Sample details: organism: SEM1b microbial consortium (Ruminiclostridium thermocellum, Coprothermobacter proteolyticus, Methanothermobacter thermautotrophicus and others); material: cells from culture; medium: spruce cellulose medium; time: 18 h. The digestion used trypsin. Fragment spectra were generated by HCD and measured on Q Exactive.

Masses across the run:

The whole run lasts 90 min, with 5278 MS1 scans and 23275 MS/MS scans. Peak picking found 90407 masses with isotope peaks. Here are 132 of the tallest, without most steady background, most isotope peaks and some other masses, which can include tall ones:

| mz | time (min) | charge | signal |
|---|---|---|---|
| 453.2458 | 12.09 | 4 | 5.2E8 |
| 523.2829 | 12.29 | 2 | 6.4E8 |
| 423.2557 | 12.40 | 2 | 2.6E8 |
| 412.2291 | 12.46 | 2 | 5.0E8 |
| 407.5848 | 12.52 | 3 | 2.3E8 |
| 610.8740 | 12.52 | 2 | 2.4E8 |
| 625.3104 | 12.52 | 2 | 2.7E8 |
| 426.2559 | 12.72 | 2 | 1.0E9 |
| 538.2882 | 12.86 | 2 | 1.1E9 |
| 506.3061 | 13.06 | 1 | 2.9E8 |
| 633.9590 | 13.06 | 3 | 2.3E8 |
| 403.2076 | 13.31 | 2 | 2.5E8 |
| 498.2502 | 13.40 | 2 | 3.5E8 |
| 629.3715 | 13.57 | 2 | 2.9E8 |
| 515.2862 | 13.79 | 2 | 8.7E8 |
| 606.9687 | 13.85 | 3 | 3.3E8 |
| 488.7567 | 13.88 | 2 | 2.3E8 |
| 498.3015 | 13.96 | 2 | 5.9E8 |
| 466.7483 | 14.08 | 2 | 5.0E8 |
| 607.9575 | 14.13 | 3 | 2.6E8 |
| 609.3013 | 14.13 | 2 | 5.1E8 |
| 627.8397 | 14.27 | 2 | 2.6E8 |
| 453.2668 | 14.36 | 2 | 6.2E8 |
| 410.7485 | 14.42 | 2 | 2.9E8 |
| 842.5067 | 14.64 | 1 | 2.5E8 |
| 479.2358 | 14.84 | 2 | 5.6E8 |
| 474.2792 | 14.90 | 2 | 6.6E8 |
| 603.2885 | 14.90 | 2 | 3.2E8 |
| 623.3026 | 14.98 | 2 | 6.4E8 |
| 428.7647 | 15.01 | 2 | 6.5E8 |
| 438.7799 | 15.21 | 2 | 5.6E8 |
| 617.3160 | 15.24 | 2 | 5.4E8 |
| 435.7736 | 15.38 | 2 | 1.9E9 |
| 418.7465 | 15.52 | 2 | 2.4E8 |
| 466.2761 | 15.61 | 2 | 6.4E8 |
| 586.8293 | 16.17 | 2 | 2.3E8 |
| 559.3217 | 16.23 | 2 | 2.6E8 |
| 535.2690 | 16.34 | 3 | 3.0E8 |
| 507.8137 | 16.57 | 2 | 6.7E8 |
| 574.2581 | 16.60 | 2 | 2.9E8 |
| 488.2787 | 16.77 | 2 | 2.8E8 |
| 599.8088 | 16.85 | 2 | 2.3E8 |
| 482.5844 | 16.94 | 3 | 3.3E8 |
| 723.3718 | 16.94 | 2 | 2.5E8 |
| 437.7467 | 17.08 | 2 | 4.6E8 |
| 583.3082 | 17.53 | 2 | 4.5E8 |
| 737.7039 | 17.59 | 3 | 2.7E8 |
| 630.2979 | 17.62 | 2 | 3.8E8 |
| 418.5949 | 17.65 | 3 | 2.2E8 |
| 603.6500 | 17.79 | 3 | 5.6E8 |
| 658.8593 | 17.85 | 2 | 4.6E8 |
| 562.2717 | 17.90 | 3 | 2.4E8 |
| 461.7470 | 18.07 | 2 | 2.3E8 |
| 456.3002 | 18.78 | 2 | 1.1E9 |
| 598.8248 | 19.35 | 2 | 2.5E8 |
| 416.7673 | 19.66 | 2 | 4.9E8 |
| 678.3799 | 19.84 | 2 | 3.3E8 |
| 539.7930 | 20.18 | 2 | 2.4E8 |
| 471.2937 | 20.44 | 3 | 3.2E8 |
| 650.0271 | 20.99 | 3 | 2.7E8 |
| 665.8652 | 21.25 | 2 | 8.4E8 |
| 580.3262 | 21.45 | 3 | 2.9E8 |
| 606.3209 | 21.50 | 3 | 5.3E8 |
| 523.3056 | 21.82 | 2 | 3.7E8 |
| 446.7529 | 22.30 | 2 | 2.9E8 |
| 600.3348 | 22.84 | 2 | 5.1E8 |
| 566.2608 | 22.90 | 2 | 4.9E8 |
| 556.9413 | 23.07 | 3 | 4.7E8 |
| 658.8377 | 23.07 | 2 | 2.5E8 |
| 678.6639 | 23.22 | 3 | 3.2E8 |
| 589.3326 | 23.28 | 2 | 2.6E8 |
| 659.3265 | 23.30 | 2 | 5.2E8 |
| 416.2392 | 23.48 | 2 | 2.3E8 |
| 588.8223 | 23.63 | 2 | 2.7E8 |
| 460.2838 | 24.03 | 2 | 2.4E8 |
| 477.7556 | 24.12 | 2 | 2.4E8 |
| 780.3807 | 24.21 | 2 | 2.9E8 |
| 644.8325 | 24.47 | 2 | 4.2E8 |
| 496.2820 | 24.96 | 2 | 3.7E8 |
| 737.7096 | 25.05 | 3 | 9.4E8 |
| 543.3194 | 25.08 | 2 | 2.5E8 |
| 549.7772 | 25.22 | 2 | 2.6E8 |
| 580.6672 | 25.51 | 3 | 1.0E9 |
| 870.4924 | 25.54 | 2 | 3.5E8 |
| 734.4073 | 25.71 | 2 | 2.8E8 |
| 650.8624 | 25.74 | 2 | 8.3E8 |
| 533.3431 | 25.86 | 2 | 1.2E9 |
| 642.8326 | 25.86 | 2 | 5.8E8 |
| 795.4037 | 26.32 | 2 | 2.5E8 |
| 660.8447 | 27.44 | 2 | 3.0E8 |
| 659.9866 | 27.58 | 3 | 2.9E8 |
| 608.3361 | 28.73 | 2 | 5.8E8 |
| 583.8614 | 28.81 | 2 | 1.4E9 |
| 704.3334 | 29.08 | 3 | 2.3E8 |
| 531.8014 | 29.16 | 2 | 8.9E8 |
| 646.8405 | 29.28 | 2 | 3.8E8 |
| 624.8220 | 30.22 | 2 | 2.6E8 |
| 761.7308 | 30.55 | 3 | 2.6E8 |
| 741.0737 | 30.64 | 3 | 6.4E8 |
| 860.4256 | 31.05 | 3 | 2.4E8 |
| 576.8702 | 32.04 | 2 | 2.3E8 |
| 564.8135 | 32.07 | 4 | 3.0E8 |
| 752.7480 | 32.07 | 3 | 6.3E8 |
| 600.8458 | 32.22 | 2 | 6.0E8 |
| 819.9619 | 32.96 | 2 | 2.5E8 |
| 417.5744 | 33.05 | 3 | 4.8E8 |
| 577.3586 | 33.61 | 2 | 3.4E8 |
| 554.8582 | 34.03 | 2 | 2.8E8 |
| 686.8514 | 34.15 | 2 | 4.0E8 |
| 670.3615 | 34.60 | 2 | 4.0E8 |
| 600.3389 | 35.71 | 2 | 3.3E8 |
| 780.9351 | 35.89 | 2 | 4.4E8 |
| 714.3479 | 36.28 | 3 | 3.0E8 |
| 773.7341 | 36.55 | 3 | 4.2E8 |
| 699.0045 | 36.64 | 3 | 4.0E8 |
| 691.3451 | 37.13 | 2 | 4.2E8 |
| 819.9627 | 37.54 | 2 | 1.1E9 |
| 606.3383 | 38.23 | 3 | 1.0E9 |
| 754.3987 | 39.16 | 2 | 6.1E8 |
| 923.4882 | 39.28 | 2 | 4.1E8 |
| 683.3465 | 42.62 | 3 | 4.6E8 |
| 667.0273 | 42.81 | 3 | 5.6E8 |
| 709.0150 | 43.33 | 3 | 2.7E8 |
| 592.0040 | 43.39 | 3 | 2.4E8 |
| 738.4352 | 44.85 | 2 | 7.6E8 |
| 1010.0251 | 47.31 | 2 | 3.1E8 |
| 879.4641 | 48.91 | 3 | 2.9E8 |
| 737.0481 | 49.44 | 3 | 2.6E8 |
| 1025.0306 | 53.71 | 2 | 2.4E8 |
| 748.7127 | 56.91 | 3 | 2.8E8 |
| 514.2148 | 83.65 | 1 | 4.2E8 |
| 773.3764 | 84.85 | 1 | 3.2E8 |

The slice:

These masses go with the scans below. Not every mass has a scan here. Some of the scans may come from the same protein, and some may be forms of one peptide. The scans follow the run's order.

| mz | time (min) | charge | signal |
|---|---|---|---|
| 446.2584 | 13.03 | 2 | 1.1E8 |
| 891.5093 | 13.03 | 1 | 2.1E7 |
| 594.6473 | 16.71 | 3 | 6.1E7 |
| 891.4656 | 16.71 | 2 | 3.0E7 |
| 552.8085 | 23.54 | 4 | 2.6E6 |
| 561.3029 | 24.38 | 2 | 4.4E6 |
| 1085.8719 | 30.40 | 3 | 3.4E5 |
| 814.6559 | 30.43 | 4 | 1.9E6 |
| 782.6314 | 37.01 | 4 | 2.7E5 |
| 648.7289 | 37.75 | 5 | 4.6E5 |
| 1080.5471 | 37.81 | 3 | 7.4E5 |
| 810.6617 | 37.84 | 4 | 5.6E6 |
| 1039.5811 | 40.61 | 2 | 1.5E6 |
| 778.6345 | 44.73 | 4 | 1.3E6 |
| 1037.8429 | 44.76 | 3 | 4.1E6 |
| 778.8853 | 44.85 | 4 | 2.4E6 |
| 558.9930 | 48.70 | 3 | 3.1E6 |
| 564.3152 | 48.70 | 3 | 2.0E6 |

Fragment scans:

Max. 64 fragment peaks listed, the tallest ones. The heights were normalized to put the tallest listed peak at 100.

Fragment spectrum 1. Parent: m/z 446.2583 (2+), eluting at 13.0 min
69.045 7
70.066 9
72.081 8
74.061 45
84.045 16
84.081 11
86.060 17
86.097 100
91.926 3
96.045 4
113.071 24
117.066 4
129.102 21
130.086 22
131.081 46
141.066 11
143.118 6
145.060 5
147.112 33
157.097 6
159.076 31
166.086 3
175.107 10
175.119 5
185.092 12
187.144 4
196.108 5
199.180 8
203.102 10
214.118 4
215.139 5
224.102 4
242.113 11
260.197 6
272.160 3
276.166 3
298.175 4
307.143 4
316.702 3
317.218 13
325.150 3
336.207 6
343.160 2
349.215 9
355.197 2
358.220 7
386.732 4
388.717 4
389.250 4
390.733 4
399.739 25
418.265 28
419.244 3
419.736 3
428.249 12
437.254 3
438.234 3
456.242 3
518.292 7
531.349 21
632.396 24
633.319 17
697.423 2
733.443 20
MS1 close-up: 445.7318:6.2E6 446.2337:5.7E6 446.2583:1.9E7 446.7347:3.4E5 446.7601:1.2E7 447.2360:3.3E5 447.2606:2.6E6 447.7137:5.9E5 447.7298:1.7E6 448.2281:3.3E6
Best candidate: GTTTITGLK 90%
From: 3-phosphoshikimate 1-carboxyvinyltransferase (aroA, A3DGD9, Acetivibrio thermocellus)
Matched peaks:
69.045 7 ?
70.066 9 ?
72.081 8 ?
74.061 45 imm(T)
84.045 16 ?
84.081 11 imm(K-NH3)
86.060 17 ?
86.097 100 imm(L/I)
91.926 3 ?
96.045 4 ?
113.071 24 ?
117.066 4 ?
129.102 21 y1-H2O
130.086 22 y1-NH3
131.081 46 a2
141.066 11 b2-H2O
143.118 6 ?
145.060 5 ?
147.112 33 y1
157.097 6 ?
159.076 31 b2
166.086 3 ?
175.107 10 internal TT-CO
175.119 5 ?
185.092 12 internal TT-H2O
187.144 4 internal TI-CO
196.108 5 ?
199.180 8 ?
203.102 10 internal TT
214.118 4 ?
215.139 5 internal TI
224.102 4 ?
242.113 11 b3-H2O
260.197 6 y2
272.160 3 internal ITG
276.166 3 ?
298.175 4 ?
307.143 4 ?
316.702 3 y6^2
317.218 13 y3
325.150 3 ?
336.207 6 ?
343.160 2 b4-H2O
349.215 9 ?
355.197 2 ?
358.220 7 y7-H2O^2
386.732 4 ?
388.717 4 ?
389.250 4 ?
390.733 4 ?
399.739 25 ?
418.265 28 y4
419.244 3 ?
419.736 3 ?
428.249 12 ?
437.254 3 parent-H2O^2
438.234 3 ?
456.242 3 b5-H2O
518.292 7 ?
531.349 21 y5
632.396 24 y6
633.319 17 ?
697.423 2 ?
733.443 20 y7

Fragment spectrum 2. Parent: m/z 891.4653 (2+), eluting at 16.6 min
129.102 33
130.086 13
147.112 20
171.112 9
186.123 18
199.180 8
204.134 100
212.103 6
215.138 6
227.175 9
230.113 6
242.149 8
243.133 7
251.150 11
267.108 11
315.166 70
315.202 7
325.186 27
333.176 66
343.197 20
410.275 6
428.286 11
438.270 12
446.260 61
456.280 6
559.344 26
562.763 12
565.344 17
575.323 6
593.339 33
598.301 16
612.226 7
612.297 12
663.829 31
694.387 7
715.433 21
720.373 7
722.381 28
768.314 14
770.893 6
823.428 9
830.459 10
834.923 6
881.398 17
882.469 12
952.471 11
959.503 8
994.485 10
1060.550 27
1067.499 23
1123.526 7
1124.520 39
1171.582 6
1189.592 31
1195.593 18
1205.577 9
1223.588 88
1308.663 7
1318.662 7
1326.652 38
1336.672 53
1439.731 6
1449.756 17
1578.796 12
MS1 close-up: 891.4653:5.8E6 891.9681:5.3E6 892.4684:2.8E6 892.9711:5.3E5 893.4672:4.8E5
Best candidate: LGATLHETEDGVIIEGK 99%
From: 3-phosphoshikimate 1-carboxyvinyltransferase (aroA, A3DGD9, Acetivibrio thermocellus)
Matched peaks:
129.102 33 y1-H2O
130.086 13 y1-NH3
147.112 20 y1
171.112 9 b2
186.123 18 y2-H2O
199.180 8 internal II-CO
204.134 100 y2
212.103 6 internal GAT-H2O
215.138 6 internal TL
227.175 9 internal II
230.113 6 internal GAT
242.149 8 b3
243.133 7 internal IE
251.150 11 internal LH
267.108 11 internal HE
315.166 70 y3-H2O
315.202 7 a4
325.186 27 b4-H2O
333.176 66 y3
343.197 20 b4
410.275 6 ?
428.286 11 a5
438.270 12 b5-H2O
446.260 61 y4
456.280 6 b5
559.344 26 y5
562.763 12 b11^2
565.344 17 a6
575.323 6 ?
593.339 33 b6
598.301 16 ?
612.226 7 ?
612.297 12 b12^2
663.829 31 y12^2
694.387 7 a7
715.433 21 y7
720.373 7 y13^2
722.381 28 b7
768.314 14 ?
770.893 6 y14^2
823.428 9 b8
830.459 10 y8
834.923 6 y16^2
881.398 17 ?
882.469 12 parent-H2O^2
952.471 11 b9
959.503 8 y9
994.485 10 ?
1060.550 27 y10
1067.499 23 b10
1123.526 7 ?
1124.520 39 b11
1171.582 6 y11-H2O
1189.592 31 y11
1195.593 18 a12
1205.577 9 b12-H2O
1223.588 88 b12
1308.663 7 ?
1318.662 7 b13-H2O
1326.652 38 y12
1336.672 53 b13
1439.731 6 y13
1449.756 17 b14
1578.796 12 b15

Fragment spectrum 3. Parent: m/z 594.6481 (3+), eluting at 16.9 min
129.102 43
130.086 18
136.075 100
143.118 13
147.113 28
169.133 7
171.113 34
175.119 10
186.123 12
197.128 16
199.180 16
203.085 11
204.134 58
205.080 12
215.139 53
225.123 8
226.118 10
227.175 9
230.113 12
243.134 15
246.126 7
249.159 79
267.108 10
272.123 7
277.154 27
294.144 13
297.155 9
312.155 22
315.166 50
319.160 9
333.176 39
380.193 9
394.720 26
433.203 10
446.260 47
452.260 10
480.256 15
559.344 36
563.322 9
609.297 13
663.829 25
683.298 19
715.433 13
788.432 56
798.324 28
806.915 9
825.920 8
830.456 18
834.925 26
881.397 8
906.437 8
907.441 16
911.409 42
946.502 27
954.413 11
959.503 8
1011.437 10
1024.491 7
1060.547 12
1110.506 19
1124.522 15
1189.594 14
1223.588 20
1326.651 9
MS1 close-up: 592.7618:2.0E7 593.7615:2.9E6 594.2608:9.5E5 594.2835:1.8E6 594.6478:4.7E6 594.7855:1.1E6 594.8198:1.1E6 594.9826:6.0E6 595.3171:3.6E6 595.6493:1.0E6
Same neutral mass as scan 2, in a different charge state and at about the same time. Shared peaks include scan 2's y7, y8, y9, y10, y11, y12, y12^2 and y16^2.
Best candidate: LGATLHETEDGVIIEGK 99%
From: 3-phosphoshikimate 1-carboxyvinyltransferase (aroA, A3DGD9, Acetivibrio thermocellus)
Matched peaks:
129.102 43 y1-H2O
130.086 18 y1-NH3
136.075 100 ?
143.118 13 a2
147.113 28 y1
169.133 7 ?
171.113 34 b2
175.119 10 ?
186.123 12 y2-H2O
197.128 16 ?
199.180 16 ?
203.085 11 ?
204.134 58 y2
205.080 12 ?
215.139 53 ?
225.123 8 ?
226.118 10 ?
227.175 9 ?
230.113 12 internal GAT
243.134 15 ?
246.126 7 ?
249.159 79 ?
267.108 10 ?
272.123 7 internal DGV
277.154 27 ?
294.144 13 ?
297.155 9 ?
312.155 22 ?
315.166 50 y3-H2O
319.160 9 ?
333.176 39 y3
380.193 9 internal LHE
394.720 26 ?
433.203 10 ?
446.260 47 y4
452.260 10 ?
480.256 15 y9^2
559.344 36 y5
563.322 9 ?
609.297 13 ?
663.829 25 y12^2
683.298 19 ?
715.433 13 y7
788.432 56 ?
798.324 28 ?
806.915 9 ?
825.920 8 y16-H2O^2
830.456 18 y8
834.925 26 y16^2
881.397 8 ?
906.437 8 ?
907.441 16 ?
911.409 42 ?
946.502 27 ?
954.413 11 ?
959.503 8 y9
1011.437 10 ?
1024.491 7 ?
1060.547 12 y10
1110.506 19 ?
1124.522 15 b11
1189.594 14 y11
1223.588 20 b12
1326.651 9 y12

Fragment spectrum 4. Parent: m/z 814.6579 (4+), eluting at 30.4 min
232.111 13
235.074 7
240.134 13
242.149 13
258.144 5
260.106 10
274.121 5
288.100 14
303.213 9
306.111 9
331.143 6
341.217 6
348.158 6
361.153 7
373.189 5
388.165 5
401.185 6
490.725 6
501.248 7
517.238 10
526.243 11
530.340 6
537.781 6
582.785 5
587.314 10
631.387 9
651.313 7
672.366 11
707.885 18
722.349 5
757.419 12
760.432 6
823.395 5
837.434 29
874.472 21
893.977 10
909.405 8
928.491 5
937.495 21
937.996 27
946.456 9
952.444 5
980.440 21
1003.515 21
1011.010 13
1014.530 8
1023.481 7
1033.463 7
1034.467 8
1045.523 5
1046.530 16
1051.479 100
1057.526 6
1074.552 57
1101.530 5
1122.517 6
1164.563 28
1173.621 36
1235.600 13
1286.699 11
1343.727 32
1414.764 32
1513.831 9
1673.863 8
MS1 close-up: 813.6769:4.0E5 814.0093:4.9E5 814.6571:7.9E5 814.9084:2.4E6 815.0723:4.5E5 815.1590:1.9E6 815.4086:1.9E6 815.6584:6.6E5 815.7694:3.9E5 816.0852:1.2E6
Best candidate: GTVVEGHNDAAIAM[Oxidation]SLC[Carbamidomethyl]VAGLVAENETNIRK 99%
From: 3-phosphoshikimate 1-carboxyvinyltransferase (aroA, A3DGD9, Acetivibrio thermocellus)
Matched peaks:
232.111 13 internal C[Carbamidomethyl]V-CO
235.074 7 internal M[Oxidation]S
240.134 13 b3-H2O
242.149 13 internal AGL
258.144 5 b3
260.106 10 internal C[Carbamidomethyl]V
274.121 5 internal LC[Carbamidomethyl]
288.100 14 internal AM[Oxidation]S-H2O
303.213 9 y2
306.111 9 internal AM[Oxidation]S
331.143 6 internal C[Carbamidomethyl]VA
341.217 6 internal VAGL
348.158 6 internal M[Oxidation]SL
361.153 7 internal SLC[Carbamidomethyl]
373.189 5 internal LC[Carbamidomethyl]V
388.165 5 internal C[Carbamidomethyl]VAG
401.185 6 ?
490.725 6 b10^2
501.248 7 ?
517.238 10 b11-H2O^2
526.243 11 b11^2
530.340 6 y4
537.781 6 y9^2
582.785 5 b12^2
587.314 10 y10^2
631.387 9 y5
651.313 7 ?
672.366 11 y12^2
707.885 18 y13^2
722.349 5 ?
757.419 12 y14^2
760.432 6 y6
823.395 5 ?
837.434 29 y15^2
874.472 21 y7
893.977 10 y16^2
909.405 8 b9
928.491 5 y17-H2O^2
937.495 21 y17^2
937.996 27 y17^2+i
946.456 9 ?
952.444 5 a10
980.440 21 b10
1003.515 21 y8
1011.010 13 y18^2
1014.530 8 y19-CH4SO^2
1023.481 7 a11
1033.463 7 b11-H2O
1034.467 8 b11-H2O+i
1045.523 5 ?
1046.530 16 y19^2
1051.479 100 b11
1057.526 6 y9-NH3
1074.552 57 y9
1101.530 5 ?
1122.517 6 ?
1164.563 28 b12
1173.621 36 y10
1235.600 13 b13
1286.699 11 y11
1343.727 32 y12
1414.764 32 y13
1513.831 9 y14
1673.863 8 y15

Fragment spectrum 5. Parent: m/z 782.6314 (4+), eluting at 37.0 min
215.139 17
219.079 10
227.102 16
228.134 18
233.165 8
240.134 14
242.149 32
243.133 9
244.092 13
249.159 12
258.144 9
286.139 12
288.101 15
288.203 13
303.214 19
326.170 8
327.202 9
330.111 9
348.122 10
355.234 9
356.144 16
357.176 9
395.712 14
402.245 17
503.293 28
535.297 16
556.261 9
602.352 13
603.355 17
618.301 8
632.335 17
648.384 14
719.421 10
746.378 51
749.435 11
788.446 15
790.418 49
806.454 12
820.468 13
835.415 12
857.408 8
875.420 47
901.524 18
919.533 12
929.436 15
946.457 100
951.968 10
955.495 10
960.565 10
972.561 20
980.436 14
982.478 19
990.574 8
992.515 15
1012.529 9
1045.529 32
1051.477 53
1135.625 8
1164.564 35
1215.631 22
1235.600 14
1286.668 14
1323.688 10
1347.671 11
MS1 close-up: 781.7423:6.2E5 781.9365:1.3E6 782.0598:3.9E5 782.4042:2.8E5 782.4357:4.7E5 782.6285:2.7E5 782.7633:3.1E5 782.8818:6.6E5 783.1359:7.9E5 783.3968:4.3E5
Against scan 4, the neutral mass is about 128.11 Da lighter. The peaks in common include scan 4's b3, b10, b11, b12 and b13. Shifted by that mass: scan 4's y4 to 402.25 (y3 here), y5 to 503.29 (y4 here), y6 to 632.34 (y5 here), y7 to 746.38 (y6 here), y8 to 875.42 (y7 here).
Best candidate: GTVVEGHNDAAIAM[Oxidation]SLC[Carbamidomethyl]VAGLVAENETNIR 99%
From: 3-phosphoshikimate 1-carboxyvinyltransferase (aroA, A3DGD9, Acetivibrio thermocellus)
Matched peaks:
215.139 17 ?
219.079 10 internal AM[Oxidation]
227.102 16 ?
228.134 18 internal NI
233.165 8 ?
240.134 14 b3-H2O
242.149 32 internal AGL
243.133 9 ?
244.092 13 internal EN
249.159 12 ?
258.144 9 b3
286.139 12 internal VEG
288.101 15 ?
288.203 13 y2
303.214 19 ?
326.170 8 ?
327.202 9 internal AAIA
330.111 9 ?
348.122 10 ?
355.234 9 ?
356.144 16 ?
357.176 9 ?
395.712 14 ?
402.245 17 y3
503.293 28 y4
535.297 16 ?
556.261 9 ?
602.352 13 ?
603.355 17 ?
618.301 8 b13^2
632.335 17 y5
648.384 14 ?
719.421 10 ?
746.378 51 y6
749.435 11 ?
788.446 15 ?
790.418 49 ?
806.454 12 ?
820.468 13 ?
835.415 12 ?
857.408 8 y7-H2O
875.420 47 y7
901.524 18 ?
919.533 12 ?
929.436 15 y8-NH3
946.457 100 y8
951.968 10 ?
955.495 10 ?
960.565 10 ?
972.561 20 ?
980.436 14 b10
982.478 19 y18^2
990.574 8 ?
992.515 15 ?
1012.529 9 ?
1045.529 32 y9
1051.477 53 b11
1135.625 8 ?
1164.564 35 b12
1215.631 22 y11
1235.600 14 b13
1286.668 14 y12
1323.688 10 ?
1347.671 11 ?

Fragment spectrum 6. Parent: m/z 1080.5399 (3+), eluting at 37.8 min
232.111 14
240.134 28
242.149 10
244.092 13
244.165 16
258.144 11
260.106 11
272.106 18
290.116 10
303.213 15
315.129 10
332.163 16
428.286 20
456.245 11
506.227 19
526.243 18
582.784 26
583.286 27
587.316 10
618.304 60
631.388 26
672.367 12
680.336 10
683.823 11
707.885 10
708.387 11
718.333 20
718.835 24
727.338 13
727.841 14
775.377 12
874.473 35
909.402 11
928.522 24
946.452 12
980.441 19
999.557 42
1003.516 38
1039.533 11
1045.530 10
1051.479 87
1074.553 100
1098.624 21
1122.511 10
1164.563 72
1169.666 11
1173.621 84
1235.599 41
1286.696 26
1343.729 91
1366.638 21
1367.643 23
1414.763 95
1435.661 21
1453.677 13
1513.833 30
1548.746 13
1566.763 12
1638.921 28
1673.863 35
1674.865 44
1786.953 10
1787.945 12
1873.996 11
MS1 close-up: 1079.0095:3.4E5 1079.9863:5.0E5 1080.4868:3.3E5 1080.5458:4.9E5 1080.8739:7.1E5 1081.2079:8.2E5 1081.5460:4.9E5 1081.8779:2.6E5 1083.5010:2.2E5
Compared with scan 4, this peptide measures about 16.00 Da lighter. Recurring here: scan 4's y10^2, y11, y12, y12^2, y13, y13^2, y14 and y15.
Best candidate: GTVVEGHNDAAIAMSLC[Carbamidomethyl]VAGLVAENETNIRK 99%
From: 3-phosphoshikimate 1-carboxyvinyltransferase (aroA, A3DGD9, Acetivibrio thermocellus)
Matched peaks:
232.111 14 internal C[Carbamidomethyl]V-CO
240.134 28 b3-H2O
242.149 10 internal AGL
244.092 13 internal EN
244.165 16 ?
258.144 11 b3
260.106 11 internal C[Carbamidomethyl]V
272.106 18 internal AMS-H2O
290.116 10 internal AMS
303.213 15 y2
315.129 10 internal AEN
332.163 16 internal MSL
428.286 20 ?
456.245 11 ?
506.227 19 ?
526.243 18 b11^2
582.784 26 b12^2
583.286 27 b12^2+i
587.316 10 y10^2
618.304 60 b13^2
631.388 26 y5
672.367 12 y12^2
680.336 10 b7
683.823 11 b14^2
707.885 10 y13^2
708.387 11 y13^2+i
718.333 20 b15-H2O^2
718.835 24 b15-H2O^2+i
727.338 13 b15^2
727.841 14 b15^2+i
775.377 12 ?
874.473 35 y7
909.402 11 b9
928.522 24 ?
946.452 12 ?
980.441 19 b10
999.557 42 ?
1003.516 38 y8
1039.533 11 ?
1045.530 10 ?
1051.479 87 b11
1074.553 100 y9
1098.624 21 ?
1122.511 10 ?
1164.563 72 b12
1169.666 11 ?
1173.621 84 y10
1235.599 41 b13
1286.696 26 y11
1343.729 91 y12
1366.638 21 b14
1367.643 23 b14+i
1414.763 95 y13
1435.661 21 b15-H2O
1453.677 13 b15
1513.833 30 y14
1548.746 13 b16-H2O
1566.763 12 b16
1638.921 28 ?
1673.863 35 y15
1674.865 44 y15+i
1786.953 10 y16
1787.945 12 y16+i
1873.996 11 ?

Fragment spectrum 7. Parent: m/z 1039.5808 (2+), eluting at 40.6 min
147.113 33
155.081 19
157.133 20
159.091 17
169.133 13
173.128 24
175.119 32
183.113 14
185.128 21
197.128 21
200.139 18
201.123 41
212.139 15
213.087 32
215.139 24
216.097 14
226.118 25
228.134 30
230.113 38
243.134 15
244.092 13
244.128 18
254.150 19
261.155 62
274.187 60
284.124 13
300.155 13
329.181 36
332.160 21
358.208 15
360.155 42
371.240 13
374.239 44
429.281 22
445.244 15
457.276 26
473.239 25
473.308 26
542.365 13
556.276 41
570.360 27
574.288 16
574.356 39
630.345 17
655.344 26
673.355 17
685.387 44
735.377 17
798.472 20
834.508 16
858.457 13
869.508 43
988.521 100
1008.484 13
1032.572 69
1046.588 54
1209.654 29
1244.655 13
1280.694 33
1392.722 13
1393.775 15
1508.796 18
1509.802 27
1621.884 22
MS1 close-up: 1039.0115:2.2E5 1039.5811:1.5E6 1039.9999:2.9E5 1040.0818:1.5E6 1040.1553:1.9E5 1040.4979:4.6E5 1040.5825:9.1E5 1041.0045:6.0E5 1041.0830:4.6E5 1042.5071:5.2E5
Best candidate: KTQVLDIAYPDFITVLNK 99%
From: 3-phosphoshikimate 1-carboxyvinyltransferase (aroA, A3DGD9, Acetivibrio thermocellus)
Matched peaks:
147.113 33 y1
155.081 19 ?
157.133 20 internal IA-CO
159.091 17 ?
169.133 13 ?
173.128 24 internal TV-CO
175.119 32 ?
183.113 14 internal TV-H2O
185.128 21 internal IA
197.128 21 internal IT-H2O
200.139 18 internal QV-CO
201.123 41 internal TV
212.139 15 b2-H2O
213.087 32 internal PD
215.139 24 internal IT
216.097 14 ?
226.118 25 ?
228.134 30 internal QV
230.113 38 internal TQ
243.134 15 ?
244.092 13 ?
244.128 18 y2-NH3
254.150 19 ?
261.155 62 y2
274.187 60 ?
284.124 13 ?
300.155 13 internal DIA
329.181 36 internal TQV
332.160 21 internal AYP
358.208 15 b3
360.155 42 internal PDF
371.240 13 ?
374.239 44 y3
429.281 22 a4
445.244 15 internal IAYP
457.276 26 b4
473.239 25 internal PDFI
473.308 26 y4
542.365 13 a5
556.276 41 ?
570.360 27 b5
574.288 16 internal PDFIT
574.356 39 y5
630.345 17 ?
655.344 26 ?
673.355 17 internal PDFITV
685.387 44 b6
735.377 17 ?
798.472 20 b7
834.508 16 y7
858.457 13 ?
869.508 43 b8
988.521 100 ?
1008.484 13 ?
1032.572 69 b9
1046.588 54 y9
1209.654 29 y10
1244.655 13 b11
1280.694 33 y11
1392.722 13 ?
1393.775 15 y12
1508.796 18 y13
1509.802 27 y13+i
1621.884 22 y14

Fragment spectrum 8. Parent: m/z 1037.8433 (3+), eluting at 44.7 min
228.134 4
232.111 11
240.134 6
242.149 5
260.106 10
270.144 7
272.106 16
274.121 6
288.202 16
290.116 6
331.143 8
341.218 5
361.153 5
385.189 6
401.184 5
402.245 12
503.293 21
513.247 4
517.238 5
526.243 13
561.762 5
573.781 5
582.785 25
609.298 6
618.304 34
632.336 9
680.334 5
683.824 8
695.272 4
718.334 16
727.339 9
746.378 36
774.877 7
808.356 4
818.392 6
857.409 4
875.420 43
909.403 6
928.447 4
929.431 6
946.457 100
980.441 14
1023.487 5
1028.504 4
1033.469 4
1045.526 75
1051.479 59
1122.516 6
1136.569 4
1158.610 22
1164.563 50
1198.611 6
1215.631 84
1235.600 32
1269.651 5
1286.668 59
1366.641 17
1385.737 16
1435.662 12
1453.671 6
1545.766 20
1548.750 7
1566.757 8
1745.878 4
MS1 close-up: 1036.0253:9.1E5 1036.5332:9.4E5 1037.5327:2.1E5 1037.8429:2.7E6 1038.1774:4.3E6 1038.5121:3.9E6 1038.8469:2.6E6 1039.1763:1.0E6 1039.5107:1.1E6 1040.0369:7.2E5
Against scan 5, the neutral mass is about 15.99 Da lighter. Recurring here: scan 5's y4, y5, y6, y7, y8, y9, y11 and y12.
Best candidate: GTVVEGHNDAAIAMSLC[Carbamidomethyl]VAGLVAENETNIR 99%
From: 3-phosphoshikimate 1-carboxyvinyltransferase (aroA, A3DGD9, Acetivibrio thermocellus)
Matched peaks:
228.134 4 internal NI
232.111 11 internal C[Carbamidomethyl]V-CO
240.134 6 b3-H2O
242.149 5 internal AGL
260.106 10 internal C[Carbamidomethyl]V
270.144 7 ?
272.106 16 internal AMS-H2O
274.121 6 internal LC[Carbamidomethyl]
288.202 16 y2
290.116 6 internal AMS
331.143 8 internal C[Carbamidomethyl]VA
341.218 5 internal VAGL
361.153 5 internal SLC[Carbamidomethyl]
385.189 6 ?
401.184 5 ?
402.245 12 y3
503.293 21 y4
513.247 4 ?
517.238 5 b11-H2O^2
526.243 13 b11^2
561.762 5 ?
573.781 5 b12-H2O^2
582.785 25 b12^2
609.298 6 b13-H2O^2
618.304 34 b13^2
632.336 9 y5
680.334 5 b7
683.824 8 b14^2
695.272 4 ?
718.334 16 b15-H2O^2
727.339 9 b15^2
746.378 36 y6
774.877 7 b16-H2O^2
808.356 4 ?
818.392 6 ?
857.409 4 y7-H2O
875.420 43 y7
909.403 6 b9
928.447 4 y8-H2O
929.431 6 y8-NH3
946.457 100 y8
980.441 14 b10
1023.487 5 a11
1028.504 4 y9-NH3
1033.469 4 b11-H2O
1045.526 75 y9
1051.479 59 b11
1122.516 6 ?
1136.569 4 a12
1158.610 22 y10
1164.563 50 b12
1198.611 6 y11-NH3
1215.631 84 y11
1235.600 32 b13
1269.651 5 y12-NH3
1286.668 59 y12
1366.641 17 b14
1385.737 16 y13
1435.662 12 b15-H2O
1453.671 6 b15
1545.766 20 y14
1548.750 7 b16-H2O
1566.757 8 b16
1745.878 4 y16

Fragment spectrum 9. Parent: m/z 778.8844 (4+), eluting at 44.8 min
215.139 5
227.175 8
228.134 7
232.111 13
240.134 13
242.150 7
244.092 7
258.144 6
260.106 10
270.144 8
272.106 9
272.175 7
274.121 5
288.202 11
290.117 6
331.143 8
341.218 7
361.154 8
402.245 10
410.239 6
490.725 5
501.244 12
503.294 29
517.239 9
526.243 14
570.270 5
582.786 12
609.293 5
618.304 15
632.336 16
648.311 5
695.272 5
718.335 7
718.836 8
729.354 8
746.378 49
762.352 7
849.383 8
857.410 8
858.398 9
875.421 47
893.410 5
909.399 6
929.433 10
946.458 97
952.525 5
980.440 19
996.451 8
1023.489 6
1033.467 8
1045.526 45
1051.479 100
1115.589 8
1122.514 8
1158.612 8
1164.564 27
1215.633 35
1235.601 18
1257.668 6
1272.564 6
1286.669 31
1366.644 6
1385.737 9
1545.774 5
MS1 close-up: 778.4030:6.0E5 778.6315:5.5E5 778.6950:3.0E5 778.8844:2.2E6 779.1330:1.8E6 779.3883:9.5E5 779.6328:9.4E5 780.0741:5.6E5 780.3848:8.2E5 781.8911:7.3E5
Best candidate: GTVVEGHNDAAIAMSLC[Carbamidomethyl]VAGLVAENETNIR with an M+1 precursor 99%
From: 3-phosphoshikimate 1-carboxyvinyltransferase (aroA, A3DGD9, Acetivibrio thermocellus)
Matched peaks:
215.139 5 ?
227.175 8 ?
228.134 7 internal NI
232.111 13 internal C[Carbamidomethyl]V-CO
240.134 13 b3-H2O
242.150 7 internal AGL
244.092 7 internal EN
258.144 6 b3
260.106 10 internal C[Carbamidomethyl]V
270.144 8 ?
272.106 9 internal AMS-H2O
272.175 7 ?
274.121 5 internal LC[Carbamidomethyl]
288.202 11 y2
290.117 6 internal AMS
331.143 8 internal C[Carbamidomethyl]VA
341.218 7 internal VAGL
361.154 8 internal SLC[Carbamidomethyl]
402.245 10 y3
410.239 6 ?
490.725 5 b10^2
501.244 12 ?
503.294 29 y4
517.239 9 b11-H2O^2
526.243 14 b11^2
570.270 5 ?
582.786 12 b12^2
609.293 5 b13-H2O^2
618.304 15 b13^2
632.336 16 y5
648.311 5 ?
695.272 5 ?
718.335 7 b15-H2O^2
718.836 8 b15-H2O^2+i
729.354 8 y6-NH3
746.378 49 y6
762.352 7 ?
849.383 8 ?
857.410 8 y7-H2O
858.398 9 y7-NH3
875.421 47 y7
893.410 5 ?
909.399 6 b9
929.433 10 y8-NH3
946.458 97 y8
952.525 5 ?
980.440 19 b10
996.451 8 ?
1023.489 6 a11
1033.467 8 b11-H2O
1045.526 45 y9
1051.479 100 b11
1115.589 8 ?
1122.514 8 ?
1158.612 8 y10
1164.564 27 b12
1215.633 35 y11
1235.601 18 b13
1257.668 6 ?
1272.564 6 ?
1286.669 31 y12
1366.644 6 b14
1385.737 9 y13
1545.774 5 y14

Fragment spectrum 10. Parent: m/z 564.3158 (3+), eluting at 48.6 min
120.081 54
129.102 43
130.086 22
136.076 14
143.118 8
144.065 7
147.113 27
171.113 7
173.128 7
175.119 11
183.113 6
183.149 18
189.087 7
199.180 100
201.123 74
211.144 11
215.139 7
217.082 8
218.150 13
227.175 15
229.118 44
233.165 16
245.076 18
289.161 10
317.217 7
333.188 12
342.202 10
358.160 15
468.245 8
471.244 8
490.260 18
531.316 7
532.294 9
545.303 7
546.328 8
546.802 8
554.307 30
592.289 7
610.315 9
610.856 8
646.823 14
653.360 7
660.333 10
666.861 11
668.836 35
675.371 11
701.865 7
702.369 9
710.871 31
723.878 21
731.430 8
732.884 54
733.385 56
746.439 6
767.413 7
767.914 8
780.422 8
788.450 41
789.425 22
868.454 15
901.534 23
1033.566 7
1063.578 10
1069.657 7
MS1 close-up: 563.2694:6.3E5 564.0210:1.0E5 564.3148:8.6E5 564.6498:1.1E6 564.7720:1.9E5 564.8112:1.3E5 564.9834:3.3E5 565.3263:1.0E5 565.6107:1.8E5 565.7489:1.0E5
Best candidate: none found

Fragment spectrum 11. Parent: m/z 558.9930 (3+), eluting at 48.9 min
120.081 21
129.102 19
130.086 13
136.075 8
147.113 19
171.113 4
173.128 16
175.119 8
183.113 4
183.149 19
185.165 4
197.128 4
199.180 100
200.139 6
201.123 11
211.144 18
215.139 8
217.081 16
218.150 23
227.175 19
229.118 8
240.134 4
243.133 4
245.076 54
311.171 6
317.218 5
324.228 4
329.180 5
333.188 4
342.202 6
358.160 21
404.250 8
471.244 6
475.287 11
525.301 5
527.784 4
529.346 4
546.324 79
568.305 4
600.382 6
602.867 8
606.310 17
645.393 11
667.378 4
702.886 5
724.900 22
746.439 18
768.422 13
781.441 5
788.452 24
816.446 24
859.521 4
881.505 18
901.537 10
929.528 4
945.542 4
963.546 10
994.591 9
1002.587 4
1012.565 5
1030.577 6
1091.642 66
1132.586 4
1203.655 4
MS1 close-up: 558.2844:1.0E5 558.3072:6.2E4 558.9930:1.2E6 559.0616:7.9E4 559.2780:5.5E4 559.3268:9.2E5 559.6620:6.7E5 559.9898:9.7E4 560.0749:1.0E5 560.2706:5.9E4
Best candidate: no confident match

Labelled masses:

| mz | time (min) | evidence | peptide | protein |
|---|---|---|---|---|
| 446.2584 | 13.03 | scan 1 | GTTTITGLK | aroA |
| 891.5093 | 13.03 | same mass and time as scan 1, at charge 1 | GTTTITGLK | aroA |
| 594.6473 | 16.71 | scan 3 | LGATLHETEDGVIIEGK | aroA |
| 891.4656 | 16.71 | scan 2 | LGATLHETEDGVIIEGK | aroA |
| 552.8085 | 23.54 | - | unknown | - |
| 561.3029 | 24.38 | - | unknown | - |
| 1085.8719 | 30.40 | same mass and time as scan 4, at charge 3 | GTVVEGHNDAAIAM[Oxidation]SLC[Carbamidomethyl]VAGLVAENETNIRK | aroA |
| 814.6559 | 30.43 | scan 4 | GTVVEGHNDAAIAM[Oxidation]SLC[Carbamidomethyl]VAGLVAENETNIRK | aroA |
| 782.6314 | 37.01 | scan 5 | GTVVEGHNDAAIAM[Oxidation]SLC[Carbamidomethyl]VAGLVAENETNIR | aroA |
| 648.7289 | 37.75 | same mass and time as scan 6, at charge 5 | GTVVEGHNDAAIAMSLC[Carbamidomethyl]VAGLVAENETNIRK | aroA |
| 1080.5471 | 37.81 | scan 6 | GTVVEGHNDAAIAMSLC[Carbamidomethyl]VAGLVAENETNIRK | aroA |
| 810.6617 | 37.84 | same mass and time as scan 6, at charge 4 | GTVVEGHNDAAIAMSLC[Carbamidomethyl]VAGLVAENETNIRK | aroA |
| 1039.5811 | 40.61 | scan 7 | KTQVLDIAYPDFITVLNK | aroA |
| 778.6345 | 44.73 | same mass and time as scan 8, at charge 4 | GTVVEGHNDAAIAMSLC[Carbamidomethyl]VAGLVAENETNIR | aroA |
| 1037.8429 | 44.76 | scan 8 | GTVVEGHNDAAIAMSLC[Carbamidomethyl]VAGLVAENETNIR | aroA |
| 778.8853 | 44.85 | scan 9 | GTVVEGHNDAAIAMSLC[Carbamidomethyl]VAGLVAENETNIR with an M+1 precursor | aroA |
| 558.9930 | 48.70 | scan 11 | unknown | - |
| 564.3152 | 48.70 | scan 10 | unknown | - |

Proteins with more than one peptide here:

- Scans 1, 2, 3, 4, 5, 6, 7, 8 and 9: 5 peptides of 3-phosphoshikimate 1-carboxyvinyltransferase (aroA, A3DGD9, Acetivibrio thermocellus). These scans cover residues 326-334, 354-370 and 375-422 of its 423 residues.